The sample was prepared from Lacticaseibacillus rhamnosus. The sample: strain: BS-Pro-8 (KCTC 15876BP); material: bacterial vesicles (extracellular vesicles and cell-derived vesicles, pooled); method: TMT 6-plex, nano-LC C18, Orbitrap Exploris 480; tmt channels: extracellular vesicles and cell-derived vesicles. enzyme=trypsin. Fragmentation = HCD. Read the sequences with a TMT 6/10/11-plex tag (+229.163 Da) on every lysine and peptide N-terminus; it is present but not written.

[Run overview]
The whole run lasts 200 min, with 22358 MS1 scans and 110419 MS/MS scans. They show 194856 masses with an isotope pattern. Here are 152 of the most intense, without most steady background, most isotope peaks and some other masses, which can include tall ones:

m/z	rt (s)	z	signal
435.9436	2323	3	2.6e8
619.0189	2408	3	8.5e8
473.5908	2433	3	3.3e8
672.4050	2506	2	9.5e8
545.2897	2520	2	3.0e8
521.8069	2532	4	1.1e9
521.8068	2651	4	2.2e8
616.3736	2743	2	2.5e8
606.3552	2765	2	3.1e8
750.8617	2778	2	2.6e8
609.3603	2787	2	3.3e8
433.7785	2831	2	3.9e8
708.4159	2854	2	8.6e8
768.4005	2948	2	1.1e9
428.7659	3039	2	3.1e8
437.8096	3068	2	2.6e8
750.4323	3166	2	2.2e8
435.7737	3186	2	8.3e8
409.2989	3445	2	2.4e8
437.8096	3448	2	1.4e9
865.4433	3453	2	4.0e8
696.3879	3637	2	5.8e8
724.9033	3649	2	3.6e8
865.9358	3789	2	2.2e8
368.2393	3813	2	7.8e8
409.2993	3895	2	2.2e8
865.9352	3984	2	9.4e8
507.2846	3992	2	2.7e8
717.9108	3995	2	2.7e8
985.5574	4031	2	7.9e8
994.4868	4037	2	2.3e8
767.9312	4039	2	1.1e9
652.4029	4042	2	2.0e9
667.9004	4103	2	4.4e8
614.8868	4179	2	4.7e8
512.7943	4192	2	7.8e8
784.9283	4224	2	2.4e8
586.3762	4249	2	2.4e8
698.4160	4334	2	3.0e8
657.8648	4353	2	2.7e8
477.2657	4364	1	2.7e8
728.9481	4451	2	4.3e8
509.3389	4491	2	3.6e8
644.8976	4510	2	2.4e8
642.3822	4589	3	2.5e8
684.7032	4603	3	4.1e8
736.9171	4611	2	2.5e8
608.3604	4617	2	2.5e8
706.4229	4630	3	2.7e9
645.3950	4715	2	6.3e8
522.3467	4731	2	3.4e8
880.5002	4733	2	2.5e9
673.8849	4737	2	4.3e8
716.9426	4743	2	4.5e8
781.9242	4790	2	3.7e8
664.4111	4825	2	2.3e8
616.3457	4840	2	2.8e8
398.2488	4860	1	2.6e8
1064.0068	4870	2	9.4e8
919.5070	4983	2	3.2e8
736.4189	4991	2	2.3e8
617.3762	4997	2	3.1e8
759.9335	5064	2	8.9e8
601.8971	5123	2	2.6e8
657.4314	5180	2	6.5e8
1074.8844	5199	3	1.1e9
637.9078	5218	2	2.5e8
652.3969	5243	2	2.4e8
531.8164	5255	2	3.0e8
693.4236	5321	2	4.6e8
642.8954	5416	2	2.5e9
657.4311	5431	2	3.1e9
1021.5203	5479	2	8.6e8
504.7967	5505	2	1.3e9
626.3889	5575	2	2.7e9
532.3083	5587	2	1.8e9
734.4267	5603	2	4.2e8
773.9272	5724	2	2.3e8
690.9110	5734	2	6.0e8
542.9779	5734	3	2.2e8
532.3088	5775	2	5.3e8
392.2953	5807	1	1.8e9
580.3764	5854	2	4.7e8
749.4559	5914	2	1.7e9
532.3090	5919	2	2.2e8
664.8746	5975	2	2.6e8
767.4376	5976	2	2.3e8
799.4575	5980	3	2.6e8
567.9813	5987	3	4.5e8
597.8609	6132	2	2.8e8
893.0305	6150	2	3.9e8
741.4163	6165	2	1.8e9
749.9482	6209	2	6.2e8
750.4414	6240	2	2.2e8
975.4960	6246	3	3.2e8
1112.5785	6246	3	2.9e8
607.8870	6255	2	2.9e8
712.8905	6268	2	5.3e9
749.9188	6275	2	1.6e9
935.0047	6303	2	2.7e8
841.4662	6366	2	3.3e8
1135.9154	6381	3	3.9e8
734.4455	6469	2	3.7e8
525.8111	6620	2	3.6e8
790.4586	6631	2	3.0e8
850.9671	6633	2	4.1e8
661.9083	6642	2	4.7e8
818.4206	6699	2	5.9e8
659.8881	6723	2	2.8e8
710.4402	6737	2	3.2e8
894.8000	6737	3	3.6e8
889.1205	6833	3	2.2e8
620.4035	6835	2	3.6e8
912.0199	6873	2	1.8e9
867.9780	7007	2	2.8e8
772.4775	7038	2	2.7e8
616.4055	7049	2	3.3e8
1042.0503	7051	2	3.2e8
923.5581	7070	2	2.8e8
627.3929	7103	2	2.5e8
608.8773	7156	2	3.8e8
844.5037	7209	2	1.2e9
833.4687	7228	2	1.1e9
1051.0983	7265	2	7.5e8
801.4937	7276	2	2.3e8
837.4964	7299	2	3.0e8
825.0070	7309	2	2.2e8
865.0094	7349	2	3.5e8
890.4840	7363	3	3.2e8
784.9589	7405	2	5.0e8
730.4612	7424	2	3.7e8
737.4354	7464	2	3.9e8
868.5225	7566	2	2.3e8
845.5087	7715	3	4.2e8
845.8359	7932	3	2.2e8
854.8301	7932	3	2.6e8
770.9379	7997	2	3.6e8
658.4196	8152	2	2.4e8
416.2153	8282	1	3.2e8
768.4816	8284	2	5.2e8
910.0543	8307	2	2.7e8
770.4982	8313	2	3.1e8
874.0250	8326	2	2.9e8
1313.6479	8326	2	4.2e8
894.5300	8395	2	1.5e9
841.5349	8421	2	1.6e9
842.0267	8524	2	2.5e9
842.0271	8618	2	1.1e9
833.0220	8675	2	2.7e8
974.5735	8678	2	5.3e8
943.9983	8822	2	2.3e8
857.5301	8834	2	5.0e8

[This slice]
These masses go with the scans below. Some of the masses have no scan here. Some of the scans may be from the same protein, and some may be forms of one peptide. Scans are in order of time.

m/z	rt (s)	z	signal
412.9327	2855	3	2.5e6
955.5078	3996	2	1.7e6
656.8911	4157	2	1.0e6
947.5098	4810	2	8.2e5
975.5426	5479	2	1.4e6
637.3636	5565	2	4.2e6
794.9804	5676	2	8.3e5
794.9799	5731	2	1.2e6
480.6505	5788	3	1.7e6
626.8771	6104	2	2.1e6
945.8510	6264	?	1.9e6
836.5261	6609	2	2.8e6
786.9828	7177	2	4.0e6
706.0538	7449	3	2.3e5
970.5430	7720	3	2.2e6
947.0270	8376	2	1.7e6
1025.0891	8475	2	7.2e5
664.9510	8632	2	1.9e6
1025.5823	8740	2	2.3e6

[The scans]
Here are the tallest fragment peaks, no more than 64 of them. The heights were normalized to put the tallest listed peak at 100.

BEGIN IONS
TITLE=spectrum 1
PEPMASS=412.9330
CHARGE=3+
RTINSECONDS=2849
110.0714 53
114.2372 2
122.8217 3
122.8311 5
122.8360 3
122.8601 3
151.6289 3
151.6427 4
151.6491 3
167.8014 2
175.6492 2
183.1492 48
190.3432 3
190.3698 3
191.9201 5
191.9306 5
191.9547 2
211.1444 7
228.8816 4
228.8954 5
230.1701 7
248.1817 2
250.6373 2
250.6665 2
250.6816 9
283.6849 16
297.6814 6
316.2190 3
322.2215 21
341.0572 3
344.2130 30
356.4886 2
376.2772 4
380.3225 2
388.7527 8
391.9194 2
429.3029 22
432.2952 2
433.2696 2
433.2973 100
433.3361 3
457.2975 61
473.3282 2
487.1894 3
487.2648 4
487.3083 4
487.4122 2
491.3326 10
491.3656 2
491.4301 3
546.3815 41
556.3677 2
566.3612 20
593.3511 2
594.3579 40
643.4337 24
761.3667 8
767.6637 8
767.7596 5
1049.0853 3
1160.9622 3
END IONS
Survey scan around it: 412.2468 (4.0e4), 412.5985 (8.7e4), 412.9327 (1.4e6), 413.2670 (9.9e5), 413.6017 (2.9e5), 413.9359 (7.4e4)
Fragment ions: y1 at 376.2772; y2 at 433.2973; y3 at 546.3815; y4 at 643.4337; y4^2 at 322.2215; b1 at 344.2130; b2 at 457.2975; b3 at 594.3579; b3^2 at 297.6814; a1 at 316.2190; a2 at 429.3029; a3 at 566.3612; internal PI-28 at 183.1492; internal PI at 211.1444; H immonium at 110.0714; whole tag at 230.1701
Putative IDs:
1. NLHPIGK, 0.90

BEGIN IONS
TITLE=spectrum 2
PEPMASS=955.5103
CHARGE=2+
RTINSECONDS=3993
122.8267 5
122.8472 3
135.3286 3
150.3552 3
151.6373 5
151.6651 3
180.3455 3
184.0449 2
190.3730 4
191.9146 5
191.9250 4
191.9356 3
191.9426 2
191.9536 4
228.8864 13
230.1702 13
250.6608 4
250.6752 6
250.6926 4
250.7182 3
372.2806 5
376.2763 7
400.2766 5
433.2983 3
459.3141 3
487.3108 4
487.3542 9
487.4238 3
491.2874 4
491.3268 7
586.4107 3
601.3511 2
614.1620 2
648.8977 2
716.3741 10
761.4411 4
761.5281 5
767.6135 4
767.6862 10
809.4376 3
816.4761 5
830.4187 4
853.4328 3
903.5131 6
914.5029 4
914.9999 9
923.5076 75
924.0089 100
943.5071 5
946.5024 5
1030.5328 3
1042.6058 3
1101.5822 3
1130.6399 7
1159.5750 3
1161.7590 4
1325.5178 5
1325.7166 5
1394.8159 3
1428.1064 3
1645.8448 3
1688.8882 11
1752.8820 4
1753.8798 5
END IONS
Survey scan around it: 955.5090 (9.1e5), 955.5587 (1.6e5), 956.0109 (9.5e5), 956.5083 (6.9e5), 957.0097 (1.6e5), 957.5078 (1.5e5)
Fragment ions: y1 at 376.2763; y6 at 809.4376; b2 at 400.2766; b3 at 487.3108; b4 at 601.3511; b5 at 716.3741; b6 at 830.4187; b7 at 943.5071; b8 at 1030.5328; b9 at 1101.5822; y7-64 at 816.4761; y8-64 at 903.5131; y10-64 at 1130.6399; a2 at 372.2806; a3 at 459.3141; p-64^2 at 923.5076; p-18^2 at 946.5024; whole tag at 230.1702; p-64^2 isotope at 924.0089
Putative IDs:
1. GLSNDNLSAGAGTM[Oxidation]K, 0.90

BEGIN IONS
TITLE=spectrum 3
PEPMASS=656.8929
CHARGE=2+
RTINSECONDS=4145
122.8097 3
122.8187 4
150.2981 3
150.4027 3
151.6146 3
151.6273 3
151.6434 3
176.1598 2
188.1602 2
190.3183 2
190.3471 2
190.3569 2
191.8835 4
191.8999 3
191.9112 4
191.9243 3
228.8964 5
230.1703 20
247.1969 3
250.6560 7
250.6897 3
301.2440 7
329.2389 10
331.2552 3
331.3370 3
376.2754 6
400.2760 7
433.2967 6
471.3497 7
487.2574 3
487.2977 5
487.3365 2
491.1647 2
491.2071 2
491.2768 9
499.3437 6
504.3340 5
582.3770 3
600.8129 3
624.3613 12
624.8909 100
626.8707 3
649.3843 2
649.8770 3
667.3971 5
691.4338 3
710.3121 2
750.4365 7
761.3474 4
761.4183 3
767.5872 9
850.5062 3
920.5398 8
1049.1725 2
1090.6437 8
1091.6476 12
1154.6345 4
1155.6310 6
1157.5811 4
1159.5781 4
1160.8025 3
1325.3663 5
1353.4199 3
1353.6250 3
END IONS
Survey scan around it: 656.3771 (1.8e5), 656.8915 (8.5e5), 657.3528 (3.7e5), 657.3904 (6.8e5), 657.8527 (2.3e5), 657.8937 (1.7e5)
Fragment ions: y1 at 376.2754; y2 at 433.2967; y3 at 504.3340; y4 at 667.3971; b1 at 329.2389; b2 at 400.2760; b3 at 499.3437; y4-18 at 649.3843; y5-64 at 750.4365; y7-64 at 920.5398; b4-64 at 582.3770; a1 at 301.2440; a3 at 471.3497; p-64^2 at 624.8909; whole tag at 230.1703
Putative IDs:
1. VAVM[Oxidation]YAGK, 0.90

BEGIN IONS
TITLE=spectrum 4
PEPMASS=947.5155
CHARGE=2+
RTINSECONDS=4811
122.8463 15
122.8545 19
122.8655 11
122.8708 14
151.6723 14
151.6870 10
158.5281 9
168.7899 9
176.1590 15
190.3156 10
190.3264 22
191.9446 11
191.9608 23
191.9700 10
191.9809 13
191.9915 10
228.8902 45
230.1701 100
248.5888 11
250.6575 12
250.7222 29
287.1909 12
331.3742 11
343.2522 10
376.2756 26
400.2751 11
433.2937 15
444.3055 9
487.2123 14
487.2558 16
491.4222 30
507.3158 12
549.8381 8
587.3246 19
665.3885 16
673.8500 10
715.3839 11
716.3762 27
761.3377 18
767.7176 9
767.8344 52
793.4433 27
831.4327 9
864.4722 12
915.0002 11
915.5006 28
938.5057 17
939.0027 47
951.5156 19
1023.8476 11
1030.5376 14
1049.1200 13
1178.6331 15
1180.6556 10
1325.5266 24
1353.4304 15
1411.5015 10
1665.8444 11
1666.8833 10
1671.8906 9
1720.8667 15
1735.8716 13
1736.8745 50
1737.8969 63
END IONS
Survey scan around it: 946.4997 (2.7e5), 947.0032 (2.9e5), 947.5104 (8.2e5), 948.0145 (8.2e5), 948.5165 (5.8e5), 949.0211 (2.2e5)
Against scan 2, this peptide measures about 15.99 Da lighter. Shared peaks include scan 2's b2, b5, b8 and y1. Shifted by that mass: that scan's y6 to 793.4433.
Fragment ions: y1 at 376.2756; y2 at 507.3158; y4 at 665.3885; y6 at 793.4433; y7 at 864.4722; y8 at 951.5156; y10 at 1178.6331; b1 at 287.1909; b2 at 400.2751; b5 at 716.3762; b8 at 1030.5376; p-18^2 at 938.5057; p-17^2 at 939.0027; whole tag at 230.1701
Putative IDs:
1. GLSNDNLSAGAGTMK, 0.99

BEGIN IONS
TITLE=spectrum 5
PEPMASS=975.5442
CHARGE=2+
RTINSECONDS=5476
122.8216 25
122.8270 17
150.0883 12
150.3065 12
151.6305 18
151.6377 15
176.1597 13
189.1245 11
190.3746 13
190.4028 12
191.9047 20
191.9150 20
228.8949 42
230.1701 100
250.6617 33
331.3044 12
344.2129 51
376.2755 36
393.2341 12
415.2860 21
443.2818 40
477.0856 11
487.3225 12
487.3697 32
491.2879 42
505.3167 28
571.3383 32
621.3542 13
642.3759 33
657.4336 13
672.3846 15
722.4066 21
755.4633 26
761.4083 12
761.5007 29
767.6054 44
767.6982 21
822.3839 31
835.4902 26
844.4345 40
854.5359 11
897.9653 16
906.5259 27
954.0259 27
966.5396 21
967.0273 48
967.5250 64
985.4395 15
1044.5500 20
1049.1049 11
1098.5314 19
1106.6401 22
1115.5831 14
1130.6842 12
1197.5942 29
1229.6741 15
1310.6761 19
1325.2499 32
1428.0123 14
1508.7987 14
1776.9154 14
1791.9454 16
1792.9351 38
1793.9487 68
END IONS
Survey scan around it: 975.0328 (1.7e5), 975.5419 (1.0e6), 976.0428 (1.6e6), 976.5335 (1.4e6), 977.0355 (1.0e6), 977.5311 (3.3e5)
Fragment ions: y1 at 376.2755; y3 at 621.3542; y4 at 722.4066; y5 at 835.4902; y6 at 906.5259; y8 at 1106.6401; b1 at 344.2129; b2 at 443.2818; b3 at 571.3383; b4 at 672.3846; b6 at 844.4345; b8 at 1044.5500; b9 at 1115.5831; a2 at 415.2860; p-18^2 at 966.5396; p-17^2 at 967.0273; whole tag at 230.1701; p-17^2 isotope at 967.5250
Putative IDs:
1. NVQTGDTVAITNMK, 0.99
Likely also present: YEGQDYLVLHEK/2 at m/z 976.53, with y2 at 505.3167; y3 at 642.3759; y4 at 755.4633; b5 at 822.3839; b6 at 985.4395; b7 at 1098.5314; b8 at 1197.5942; b9 at 1310.6761

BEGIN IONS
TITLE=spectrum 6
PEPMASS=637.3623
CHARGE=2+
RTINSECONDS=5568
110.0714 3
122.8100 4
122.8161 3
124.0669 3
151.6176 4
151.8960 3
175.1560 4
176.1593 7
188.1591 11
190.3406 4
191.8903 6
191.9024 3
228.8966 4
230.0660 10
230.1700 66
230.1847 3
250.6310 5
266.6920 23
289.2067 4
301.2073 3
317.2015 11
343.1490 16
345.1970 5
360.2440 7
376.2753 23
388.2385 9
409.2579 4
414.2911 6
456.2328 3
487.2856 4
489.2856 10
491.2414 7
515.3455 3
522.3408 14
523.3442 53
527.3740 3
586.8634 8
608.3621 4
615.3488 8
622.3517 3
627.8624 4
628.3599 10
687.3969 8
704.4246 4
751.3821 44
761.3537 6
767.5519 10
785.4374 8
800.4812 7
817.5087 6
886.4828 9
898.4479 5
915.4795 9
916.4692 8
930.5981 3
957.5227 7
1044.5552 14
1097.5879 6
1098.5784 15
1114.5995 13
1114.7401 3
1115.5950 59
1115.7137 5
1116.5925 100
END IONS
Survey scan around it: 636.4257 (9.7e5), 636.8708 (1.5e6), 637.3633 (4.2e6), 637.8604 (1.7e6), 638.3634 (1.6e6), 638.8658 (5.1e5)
Fragment ions: y1 at 376.2753; y2 at 523.3442; y4 at 785.4374; y5 at 886.4828; y6 at 957.5227; b1 at 317.2015; b2 at 388.2385; b3 at 489.2856; b5 at 751.3821; b6 at 898.4479; a1 at 289.2067; a2 at 360.2440; p-18^2 at 628.3599; whole tag at 230.1700
Putative IDs:
1. SATFDFK, 0.99

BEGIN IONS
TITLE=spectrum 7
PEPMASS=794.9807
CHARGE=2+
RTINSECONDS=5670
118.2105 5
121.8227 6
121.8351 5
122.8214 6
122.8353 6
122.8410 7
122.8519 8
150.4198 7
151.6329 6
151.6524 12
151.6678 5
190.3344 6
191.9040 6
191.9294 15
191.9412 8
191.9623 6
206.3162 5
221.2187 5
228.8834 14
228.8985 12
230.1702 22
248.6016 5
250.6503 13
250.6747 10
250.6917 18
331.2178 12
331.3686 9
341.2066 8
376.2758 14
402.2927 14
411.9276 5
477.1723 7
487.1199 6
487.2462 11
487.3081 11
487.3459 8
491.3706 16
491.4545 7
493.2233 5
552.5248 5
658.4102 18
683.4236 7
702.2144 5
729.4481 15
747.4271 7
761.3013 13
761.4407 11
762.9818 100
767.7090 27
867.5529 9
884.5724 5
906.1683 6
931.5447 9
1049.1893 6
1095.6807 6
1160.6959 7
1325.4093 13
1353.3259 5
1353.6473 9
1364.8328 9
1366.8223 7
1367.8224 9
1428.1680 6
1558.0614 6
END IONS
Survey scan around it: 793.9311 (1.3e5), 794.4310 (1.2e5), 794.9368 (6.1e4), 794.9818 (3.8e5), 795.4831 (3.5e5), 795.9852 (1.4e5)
Fragment ions: y1 at 376.2758; y4 at 658.4102; y5 at 729.4481; b1 at 331.2178; b5 at 747.4271; b7 at 931.5447; b7-64 at 867.5529; a2 at 402.2927; p-64^2 at 762.9818; whole tag at 230.1702
Putative IDs:
1. TVM[Oxidation]GLLAPNAK, 0.90

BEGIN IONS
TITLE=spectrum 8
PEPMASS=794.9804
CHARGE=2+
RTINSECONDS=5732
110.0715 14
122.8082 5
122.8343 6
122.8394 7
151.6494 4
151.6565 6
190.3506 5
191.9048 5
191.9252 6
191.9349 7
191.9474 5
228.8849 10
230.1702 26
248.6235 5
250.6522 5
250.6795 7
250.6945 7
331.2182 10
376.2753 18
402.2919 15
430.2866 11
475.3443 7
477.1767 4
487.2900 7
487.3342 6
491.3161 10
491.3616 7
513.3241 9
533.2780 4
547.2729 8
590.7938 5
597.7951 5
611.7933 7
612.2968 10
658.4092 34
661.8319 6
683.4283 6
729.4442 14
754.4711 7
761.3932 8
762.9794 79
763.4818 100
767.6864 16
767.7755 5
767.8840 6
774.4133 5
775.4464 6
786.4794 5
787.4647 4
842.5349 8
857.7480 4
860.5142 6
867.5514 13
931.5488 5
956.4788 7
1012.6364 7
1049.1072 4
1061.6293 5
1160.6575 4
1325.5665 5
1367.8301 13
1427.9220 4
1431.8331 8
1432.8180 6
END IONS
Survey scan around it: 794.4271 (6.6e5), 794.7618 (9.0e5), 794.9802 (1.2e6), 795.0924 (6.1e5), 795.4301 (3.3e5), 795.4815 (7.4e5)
The same precursor as scan 7. Recurring here: that scan's b1, b7, y1, y4 and y5.
Fragment ions: y1 at 376.2753; y4 at 658.4092; y5 at 729.4442; y6 at 842.5349; y8 at 1012.6364; b1 at 331.2182; b2 at 430.2866; b6 at 860.5142; b7 at 931.5488; b3-64 at 513.3241; b5-64 at 683.4283; b7-64 at 867.5514; a2 at 402.2919; p-64^2 at 762.9794; whole tag at 230.1702; p-64^2 isotope at 763.4818
Putative IDs:
1. TVM[Oxidation]GLLAPNAK, 0.99

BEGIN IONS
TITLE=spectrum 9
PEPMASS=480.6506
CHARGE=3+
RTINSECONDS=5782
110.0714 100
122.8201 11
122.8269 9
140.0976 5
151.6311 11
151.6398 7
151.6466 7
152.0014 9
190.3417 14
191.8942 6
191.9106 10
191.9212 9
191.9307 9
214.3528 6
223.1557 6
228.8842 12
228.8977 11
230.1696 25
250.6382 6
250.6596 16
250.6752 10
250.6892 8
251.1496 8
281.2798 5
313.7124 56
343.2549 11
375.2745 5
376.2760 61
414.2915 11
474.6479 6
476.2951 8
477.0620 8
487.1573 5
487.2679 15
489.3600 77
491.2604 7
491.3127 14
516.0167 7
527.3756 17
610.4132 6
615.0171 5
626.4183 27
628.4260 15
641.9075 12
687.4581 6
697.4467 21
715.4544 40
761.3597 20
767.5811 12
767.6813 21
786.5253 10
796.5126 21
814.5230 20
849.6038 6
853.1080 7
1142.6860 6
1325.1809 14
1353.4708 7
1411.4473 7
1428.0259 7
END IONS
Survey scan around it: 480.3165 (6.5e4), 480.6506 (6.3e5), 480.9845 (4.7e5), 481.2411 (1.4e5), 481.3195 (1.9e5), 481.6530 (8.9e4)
Fragment ions: y1 at 376.2760; y2 at 489.3600; y3 at 626.4183; y3^2 at 313.7124; b1 at 343.2549; b2 at 414.2915; b3 at 527.3756; b4 at 628.4260; b5 at 715.4544; b6 at 814.5230; b7^2 at 476.2951; b4-18 at 610.4132; b5-18 at 697.4467; b6-18 at 796.5126; a5 at 687.4581; a6 at 786.5253; p-18^3 at 474.6479; internal HL-28 at 223.1557; internal HL at 251.1496; H immonium at 110.0714; whole tag at 230.1696
Putative IDs:
1. IAITSVHLK, 0.99

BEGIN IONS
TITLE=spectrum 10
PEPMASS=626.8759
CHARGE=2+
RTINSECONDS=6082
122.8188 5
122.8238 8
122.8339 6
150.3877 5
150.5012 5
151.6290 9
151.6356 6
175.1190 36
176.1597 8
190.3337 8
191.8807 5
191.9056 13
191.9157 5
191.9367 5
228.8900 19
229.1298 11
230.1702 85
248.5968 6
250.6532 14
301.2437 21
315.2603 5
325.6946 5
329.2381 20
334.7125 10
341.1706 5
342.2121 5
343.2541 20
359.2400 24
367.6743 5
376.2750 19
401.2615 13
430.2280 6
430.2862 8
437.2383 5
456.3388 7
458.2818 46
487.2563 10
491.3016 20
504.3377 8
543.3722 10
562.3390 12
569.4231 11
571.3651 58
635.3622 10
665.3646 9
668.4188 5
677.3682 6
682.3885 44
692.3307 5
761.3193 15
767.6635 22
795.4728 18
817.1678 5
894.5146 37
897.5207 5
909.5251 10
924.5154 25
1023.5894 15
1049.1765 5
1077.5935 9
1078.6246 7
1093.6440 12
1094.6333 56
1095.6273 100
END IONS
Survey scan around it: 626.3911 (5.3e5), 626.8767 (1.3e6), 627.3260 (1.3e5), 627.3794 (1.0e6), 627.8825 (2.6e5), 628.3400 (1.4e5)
Fragment ions: y1 at 175.1190; y3 at 359.2400; y6 at 682.3885; y7 at 795.4728; y8 at 924.5154; b1 at 329.2381; b2 at 458.2818; b3 at 571.3651; b4 at 668.4188; b6 at 894.5146; y2-17 at 229.1298; y3-17 at 342.2121; y6-17 at 665.3646; a1 at 301.2437; a2 at 430.2862; a3 at 543.3722; internal ELPP at 437.2383; whole tag at 230.1702
Putative IDs:
1. VELPPEIAR, 0.99

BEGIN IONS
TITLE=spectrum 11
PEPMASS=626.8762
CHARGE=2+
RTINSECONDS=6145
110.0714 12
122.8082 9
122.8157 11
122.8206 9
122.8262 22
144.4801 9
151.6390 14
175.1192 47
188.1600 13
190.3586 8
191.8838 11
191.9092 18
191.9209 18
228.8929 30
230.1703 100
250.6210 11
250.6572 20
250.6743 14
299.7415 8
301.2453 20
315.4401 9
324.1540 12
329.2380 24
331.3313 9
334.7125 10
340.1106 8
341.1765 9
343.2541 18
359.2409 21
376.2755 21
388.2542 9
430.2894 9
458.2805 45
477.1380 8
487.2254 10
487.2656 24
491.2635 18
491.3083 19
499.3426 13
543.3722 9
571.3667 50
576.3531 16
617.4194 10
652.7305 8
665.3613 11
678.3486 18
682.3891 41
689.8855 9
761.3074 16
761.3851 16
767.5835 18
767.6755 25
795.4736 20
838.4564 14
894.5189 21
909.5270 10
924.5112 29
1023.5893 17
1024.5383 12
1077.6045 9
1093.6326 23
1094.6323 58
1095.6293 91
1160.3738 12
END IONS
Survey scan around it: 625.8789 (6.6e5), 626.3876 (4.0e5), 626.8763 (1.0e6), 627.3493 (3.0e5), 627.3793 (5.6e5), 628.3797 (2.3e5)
Same precursor as scan 10. Recurring here: that scan's b2, b3, b6, y1, y3, y6, y7 and y8.
Fragment ions: y1 at 175.1192; y3 at 359.2409; y6 at 682.3891; y7 at 795.4736; y8 at 924.5112; b1 at 329.2380; b2 at 458.2805; b3 at 571.3667; b6 at 894.5189; y6-17 at 665.3613; a1 at 301.2453; a2 at 430.2894; a3 at 543.3722; internal PPE at 324.1540; whole tag at 230.1703
Putative IDs:
1. VELPPEIAR, 0.99

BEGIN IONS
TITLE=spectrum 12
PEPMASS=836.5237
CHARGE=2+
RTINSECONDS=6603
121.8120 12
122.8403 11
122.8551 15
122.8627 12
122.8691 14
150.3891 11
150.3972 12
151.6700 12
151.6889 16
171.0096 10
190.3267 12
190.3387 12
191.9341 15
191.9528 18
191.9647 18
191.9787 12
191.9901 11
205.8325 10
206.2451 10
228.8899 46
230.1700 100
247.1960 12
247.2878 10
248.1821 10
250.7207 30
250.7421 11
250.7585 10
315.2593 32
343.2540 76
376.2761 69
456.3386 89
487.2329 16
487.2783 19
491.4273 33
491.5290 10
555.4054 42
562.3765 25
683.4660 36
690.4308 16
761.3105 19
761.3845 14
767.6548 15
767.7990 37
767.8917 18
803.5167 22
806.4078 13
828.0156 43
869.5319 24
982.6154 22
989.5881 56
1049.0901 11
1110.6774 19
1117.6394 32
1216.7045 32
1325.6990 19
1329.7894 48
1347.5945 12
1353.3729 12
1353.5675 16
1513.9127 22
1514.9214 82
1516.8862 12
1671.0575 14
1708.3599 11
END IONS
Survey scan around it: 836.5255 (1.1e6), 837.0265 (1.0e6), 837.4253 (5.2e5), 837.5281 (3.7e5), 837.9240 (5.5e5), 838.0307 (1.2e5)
Fragment ions: y1 at 376.2761; y3 at 562.3765; y4 at 690.4308; y5 at 803.5167; y7 at 989.5881; y8 at 1117.6394; y9 at 1216.7045; y10 at 1329.7894; b1 at 343.2540; b2 at 456.3386; b3 at 555.4054; b4 at 683.4660; b6 at 869.5319; b7 at 982.6154; b8 at 1110.6774; a1 at 315.2593; p-17^2 at 828.0156; whole tag at 230.1700
Putative IDs:
1. IIVQGELQSVK, 0.99

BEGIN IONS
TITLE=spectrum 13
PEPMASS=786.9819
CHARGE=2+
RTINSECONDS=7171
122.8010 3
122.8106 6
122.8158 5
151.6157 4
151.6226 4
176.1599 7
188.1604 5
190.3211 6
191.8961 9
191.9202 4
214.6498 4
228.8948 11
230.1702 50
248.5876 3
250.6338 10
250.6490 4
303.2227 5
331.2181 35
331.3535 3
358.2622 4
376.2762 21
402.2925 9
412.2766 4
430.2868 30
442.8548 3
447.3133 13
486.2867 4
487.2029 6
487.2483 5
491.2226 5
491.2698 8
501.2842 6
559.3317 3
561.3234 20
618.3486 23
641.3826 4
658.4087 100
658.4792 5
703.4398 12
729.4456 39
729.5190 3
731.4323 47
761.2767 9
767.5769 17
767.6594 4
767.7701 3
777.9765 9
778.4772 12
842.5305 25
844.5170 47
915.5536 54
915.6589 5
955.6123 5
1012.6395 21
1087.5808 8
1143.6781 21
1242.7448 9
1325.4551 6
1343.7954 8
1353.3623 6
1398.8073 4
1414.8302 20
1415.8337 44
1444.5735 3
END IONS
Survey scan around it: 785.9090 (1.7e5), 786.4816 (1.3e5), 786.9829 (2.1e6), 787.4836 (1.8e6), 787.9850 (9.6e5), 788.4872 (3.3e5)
Against scan 8, this peptide measures about 16.00 Da lighter. Shared peaks include scan 8's b1, b2, y1, y4, y5, y6 and y8. Shifted by that mass: that scan's b6 to 844.5170, b7 to 915.5536.
Fragment ions: y1 at 376.2762; y2 at 447.3133; y4 at 658.4087; y5 at 729.4456; y6 at 842.5305; y7 at 955.6123; y8 at 1012.6395; y9 at 1143.6781; y10 at 1242.7448; b1 at 331.2181; b2 at 430.2868; b3 at 561.3234; b4 at 618.3486; b5 at 731.4323; b6 at 844.5170; b7 at 915.5536; y4-17 at 641.3826; b2-18 at 412.2766; a1 at 303.2227; a2 at 402.2925; a5 at 703.4398; p-18^2 at 777.9765; whole tag at 230.1702; p-18^2 isotope at 778.4772
Putative IDs:
1. TVMGLLAPNAK, 0.99

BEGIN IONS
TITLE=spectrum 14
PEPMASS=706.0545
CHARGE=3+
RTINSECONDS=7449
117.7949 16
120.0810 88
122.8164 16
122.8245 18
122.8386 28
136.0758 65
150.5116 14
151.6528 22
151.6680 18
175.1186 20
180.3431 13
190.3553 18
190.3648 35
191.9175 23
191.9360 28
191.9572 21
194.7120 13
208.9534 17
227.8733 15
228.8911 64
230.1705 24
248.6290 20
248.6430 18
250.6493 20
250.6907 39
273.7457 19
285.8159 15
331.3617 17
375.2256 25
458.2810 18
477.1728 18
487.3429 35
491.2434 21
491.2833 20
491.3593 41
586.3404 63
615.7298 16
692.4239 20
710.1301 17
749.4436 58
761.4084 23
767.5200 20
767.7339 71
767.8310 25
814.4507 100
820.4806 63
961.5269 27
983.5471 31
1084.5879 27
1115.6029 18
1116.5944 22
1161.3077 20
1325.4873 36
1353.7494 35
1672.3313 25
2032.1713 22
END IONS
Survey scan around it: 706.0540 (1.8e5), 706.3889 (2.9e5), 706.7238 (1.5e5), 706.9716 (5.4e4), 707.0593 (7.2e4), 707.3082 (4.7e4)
Fragment ions: y1 at 175.1186; y6 at 692.4239; y7 at 749.4436; y7^2 at 375.2256; y8 at 820.4806; y9 at 983.5471; y10 at 1084.5879; b2 at 458.2810; b3 at 586.3404; b5 at 814.4507; b6 at 961.5269; b8-18 at 1115.6029; b8-17 at 1116.5944; F immonium at 120.0810; Y immonium at 136.0758; whole tag at 230.1705
Putative IDs:
1. DLQIDFATYAGPVHAIR, 0.99

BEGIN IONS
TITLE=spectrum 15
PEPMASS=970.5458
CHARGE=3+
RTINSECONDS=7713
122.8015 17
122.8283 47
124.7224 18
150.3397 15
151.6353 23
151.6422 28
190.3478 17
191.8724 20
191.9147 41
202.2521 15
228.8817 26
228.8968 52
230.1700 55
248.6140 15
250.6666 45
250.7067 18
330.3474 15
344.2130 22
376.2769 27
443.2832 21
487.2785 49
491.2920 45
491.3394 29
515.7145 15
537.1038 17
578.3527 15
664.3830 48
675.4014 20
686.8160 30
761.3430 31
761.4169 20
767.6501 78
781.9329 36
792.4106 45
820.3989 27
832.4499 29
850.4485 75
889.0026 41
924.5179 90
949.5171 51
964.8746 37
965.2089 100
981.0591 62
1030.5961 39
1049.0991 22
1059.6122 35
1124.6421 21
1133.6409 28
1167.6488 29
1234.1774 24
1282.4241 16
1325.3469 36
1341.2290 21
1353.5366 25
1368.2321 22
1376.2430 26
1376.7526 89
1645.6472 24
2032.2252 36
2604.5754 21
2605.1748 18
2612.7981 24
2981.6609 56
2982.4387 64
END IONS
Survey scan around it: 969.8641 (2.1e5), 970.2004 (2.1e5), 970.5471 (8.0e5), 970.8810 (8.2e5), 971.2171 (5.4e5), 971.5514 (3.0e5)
Fragment ions: y1 at 376.2769; y5 at 664.3830; y7 at 850.4485; y8 at 949.5171; y10 at 1133.6409; y17^2 at 1059.6122; y20^2 at 1234.1774; b1 at 344.2130; b2 at 443.2832; b5 at 792.4106; b10^2 at 781.9329; b11^2 at 832.4499; b12^2 at 889.0026; b13^2 at 924.5179; b14^2 at 981.0591; b15^2 at 1030.5961; p-17^3 at 964.8746; whole tag at 230.1700; p-17^3 isotope at 965.2089
Putative IDs:
1. NVSFDLNKGETLAIVGESGSGK, 0.99

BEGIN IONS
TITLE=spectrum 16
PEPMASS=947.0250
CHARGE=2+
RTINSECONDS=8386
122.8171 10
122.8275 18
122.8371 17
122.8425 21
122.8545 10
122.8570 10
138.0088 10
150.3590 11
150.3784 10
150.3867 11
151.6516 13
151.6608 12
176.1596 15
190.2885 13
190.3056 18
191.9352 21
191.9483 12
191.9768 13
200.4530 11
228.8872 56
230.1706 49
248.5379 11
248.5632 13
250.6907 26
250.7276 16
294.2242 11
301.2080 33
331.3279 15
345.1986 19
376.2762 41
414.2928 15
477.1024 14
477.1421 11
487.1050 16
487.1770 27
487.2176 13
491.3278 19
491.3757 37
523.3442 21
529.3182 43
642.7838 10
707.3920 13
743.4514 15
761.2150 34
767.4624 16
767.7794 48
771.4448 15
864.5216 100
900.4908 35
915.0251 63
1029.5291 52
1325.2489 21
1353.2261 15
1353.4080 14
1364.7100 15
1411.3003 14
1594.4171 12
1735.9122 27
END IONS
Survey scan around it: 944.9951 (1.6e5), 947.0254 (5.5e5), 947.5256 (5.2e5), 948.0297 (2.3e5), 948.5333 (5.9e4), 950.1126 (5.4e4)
Fragment ions: y1 at 376.2762; y2 at 523.3442; y4 at 767.4624; y5 at 864.5216; b1 at 301.2080; b2 at 414.2928; b3 at 529.3182; b5 at 771.4448; b6 at 900.4908; b7 at 1029.5291; a5 at 743.4514; whole tag at 230.1706
Putative IDs:
1. AIDLEEEPPFFK, 0.99

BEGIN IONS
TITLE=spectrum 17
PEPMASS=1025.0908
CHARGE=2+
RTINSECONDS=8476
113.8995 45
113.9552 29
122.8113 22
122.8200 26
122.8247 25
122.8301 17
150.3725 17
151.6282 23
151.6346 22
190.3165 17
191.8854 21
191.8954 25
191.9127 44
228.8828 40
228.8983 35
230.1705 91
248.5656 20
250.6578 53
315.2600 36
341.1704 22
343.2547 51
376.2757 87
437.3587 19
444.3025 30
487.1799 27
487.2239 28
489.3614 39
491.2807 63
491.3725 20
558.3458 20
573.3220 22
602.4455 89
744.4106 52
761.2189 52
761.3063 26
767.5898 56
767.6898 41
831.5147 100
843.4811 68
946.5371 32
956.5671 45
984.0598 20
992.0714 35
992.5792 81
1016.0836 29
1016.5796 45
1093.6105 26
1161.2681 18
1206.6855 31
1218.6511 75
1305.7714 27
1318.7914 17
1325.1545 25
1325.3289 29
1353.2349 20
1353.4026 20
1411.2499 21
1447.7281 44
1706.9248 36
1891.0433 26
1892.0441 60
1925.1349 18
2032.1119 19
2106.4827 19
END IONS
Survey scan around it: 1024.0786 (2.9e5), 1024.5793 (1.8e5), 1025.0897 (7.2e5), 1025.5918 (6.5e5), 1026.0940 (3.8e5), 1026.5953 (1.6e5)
Fragment ions: y1 at 376.2757; y2 at 489.3614; y3 at 602.4455; y6 at 831.5147; y7 at 946.5371; y8 at 1093.6105; y9 at 1206.6855; y10 at 1305.7714; y14 at 1706.9248; b1 at 343.2547; b2 at 444.3025; b3 at 558.3458; b5 at 744.4106; b6 at 843.4811; b7 at 956.5671; b9 at 1218.6511; b12 at 1447.7281; a1 at 315.2600; p-18^2 at 1016.0836; p-17^2 at 1016.5796; whole tag at 230.1705
Putative IDs:
1. ITNGEVLFDGGDILK, 0.99

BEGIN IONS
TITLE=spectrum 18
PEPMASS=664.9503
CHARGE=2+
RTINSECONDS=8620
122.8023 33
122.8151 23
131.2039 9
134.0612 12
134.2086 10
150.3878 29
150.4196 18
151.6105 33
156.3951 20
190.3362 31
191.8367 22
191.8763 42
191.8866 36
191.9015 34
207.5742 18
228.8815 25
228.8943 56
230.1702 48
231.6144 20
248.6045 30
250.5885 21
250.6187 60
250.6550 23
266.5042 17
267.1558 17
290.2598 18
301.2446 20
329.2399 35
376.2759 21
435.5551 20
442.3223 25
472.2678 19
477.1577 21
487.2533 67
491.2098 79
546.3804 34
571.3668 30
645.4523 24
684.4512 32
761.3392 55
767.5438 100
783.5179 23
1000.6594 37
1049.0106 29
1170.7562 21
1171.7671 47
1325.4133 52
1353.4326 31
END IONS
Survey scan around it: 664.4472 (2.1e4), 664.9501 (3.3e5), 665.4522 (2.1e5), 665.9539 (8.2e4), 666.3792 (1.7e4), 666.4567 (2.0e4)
Fragment ions: y1 at 376.2759; y3 at 546.3804; y4 at 645.4523; y7 at 1000.6594; b1 at 329.2399; b2 at 442.3223; b3 at 571.3668; b4 at 684.4512; b5 at 783.5179; a1 at 301.2446; whole tag at 230.1702
Putative IDs:
1. VLELVGIK, 0.99

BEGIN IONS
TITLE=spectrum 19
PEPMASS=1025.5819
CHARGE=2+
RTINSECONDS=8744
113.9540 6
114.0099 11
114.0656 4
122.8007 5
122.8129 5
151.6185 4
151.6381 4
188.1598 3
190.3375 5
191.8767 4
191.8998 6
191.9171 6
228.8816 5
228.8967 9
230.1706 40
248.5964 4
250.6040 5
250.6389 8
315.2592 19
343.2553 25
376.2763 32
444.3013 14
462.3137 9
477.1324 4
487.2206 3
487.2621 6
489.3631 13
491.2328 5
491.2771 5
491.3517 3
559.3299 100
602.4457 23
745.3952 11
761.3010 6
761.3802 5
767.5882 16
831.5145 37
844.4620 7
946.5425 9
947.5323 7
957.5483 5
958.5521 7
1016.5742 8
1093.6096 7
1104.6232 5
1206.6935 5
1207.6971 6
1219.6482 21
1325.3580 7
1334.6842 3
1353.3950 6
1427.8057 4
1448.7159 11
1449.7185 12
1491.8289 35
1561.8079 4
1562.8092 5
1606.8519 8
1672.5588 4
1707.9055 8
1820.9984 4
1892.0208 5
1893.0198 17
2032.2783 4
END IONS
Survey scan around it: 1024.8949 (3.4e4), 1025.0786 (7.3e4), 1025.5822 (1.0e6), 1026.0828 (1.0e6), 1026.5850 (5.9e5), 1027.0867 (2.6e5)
Relative to scan 17, the neutral mass is about 0.98 Da heavier. Recurring here: that scan's b2, y1, y2, y3, y6, y7, y8 and y9. Moved by the same mass: that scan's b3 to 559.3299, b5 to 745.3952, b6 to 844.4620, b7 to 957.5483, b9 to 1219.6482.
Fragment ions: y1 at 376.2763; y2 at 489.3631; y3 at 602.4457; y6 at 831.5145; y7 at 946.5425; y8 at 1093.6096; y9 at 1206.6935; y12 at 1491.8289; y13 at 1606.8519; y14 at 1707.9055; b1 at 343.2553; b2 at 444.3013; b3 at 559.3299; b5 at 745.3952; b6 at 844.4620; b7 at 957.5483; b8 at 1104.6232; b9 at 1219.6482; b12 at 1448.7159; b13 at 1561.8079; a1 at 315.2592; p-18^2 at 1016.5742; whole tag at 230.1706; y9 isotope at 1207.6971; b12 isotope at 1449.7185; b13 isotope at 1562.8092
Putative IDs:
1. ITN[Deamidated]GEVLFDGGDILK, 0.99

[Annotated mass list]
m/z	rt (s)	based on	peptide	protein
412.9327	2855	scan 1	NLHPIGK	Class A sortase (A0AAP8LVS0)
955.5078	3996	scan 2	GLSNDNLSAGAGTM[Oxidation]K	Class A sortase (A0AAP8LVS0)
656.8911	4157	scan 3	VAVM[Oxidation]YAGK	ABC transporter ATP-binding protein (A0AB74IAM4)
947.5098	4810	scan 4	GLSNDNLSAGAGTMK	Class A sortase (A0AAP8LVS0)
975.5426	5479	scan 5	NVQTGDTVAITNMK	Class A sortase (A0AAP8LVS0)
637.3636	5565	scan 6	SATFDFK	Class A sortase (A0AAP8LVS0)
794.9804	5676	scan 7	TVM[Oxidation]GLLAPNAK	ABC transporter ATP-binding protein (A0AB74IAM4)
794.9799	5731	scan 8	TVM[Oxidation]GLLAPNAK	ABC transporter ATP-binding protein (A0AB74IAM4)
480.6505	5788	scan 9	IAITSVHLK	Class A sortase (A0AAP8LVS0)
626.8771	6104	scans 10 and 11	VELPPEIAR	ABC transporter ATP-binding protein (A0AB74IAM4)
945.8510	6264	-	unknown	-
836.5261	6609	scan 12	IIVQGELQSVK	Class A sortase (A0AAP8LVS0)
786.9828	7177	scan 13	TVMGLLAPNAK	ABC transporter ATP-binding protein (A0AB74IAM4)
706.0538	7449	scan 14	DLQIDFATYAGPVHAIR	ABC transporter ATP-binding protein (A0AB74IAM4)
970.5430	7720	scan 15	NVSFDLNKGETLAIVGESGSGK	ABC transporter ATP-binding protein (A0AB74IAM4)
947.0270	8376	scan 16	AIDLEEEPPFFK	ABC transporter ATP-binding protein (A0AB74IAM4)
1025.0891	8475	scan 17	ITNGEVLFDGGDILK	ABC transporter ATP-binding protein (A0AB74IAM4)
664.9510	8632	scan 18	VLELVGIK	ABC transporter ATP-binding protein (A0AB74IAM4)
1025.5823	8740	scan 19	ITN[Deamidated]GEVLFDGGDILK	ABC transporter ATP-binding protein (A0AB74IAM4)

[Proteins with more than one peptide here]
- Scans 1, 2, 4, 5, 6, 9 and 12: 6 peptides of Class A sortase (CYJ91_08115, A0AAP8LVS0). These scans cover residues 65-71, 89-104, 110-124, 153-166 and 212-222 of its 233 residues.
- Scans 3, 7, 8, 10, 11, 13, 14, 15, 16, 17, 18 and 19: 8 peptides of ABC transporter ATP-binding protein (E6L36_04440, A0AB74IAM4). These scans cover residues 9-47, 53-78, 135-142, 225-232, 296-307 and 326-334 of its 350 residues.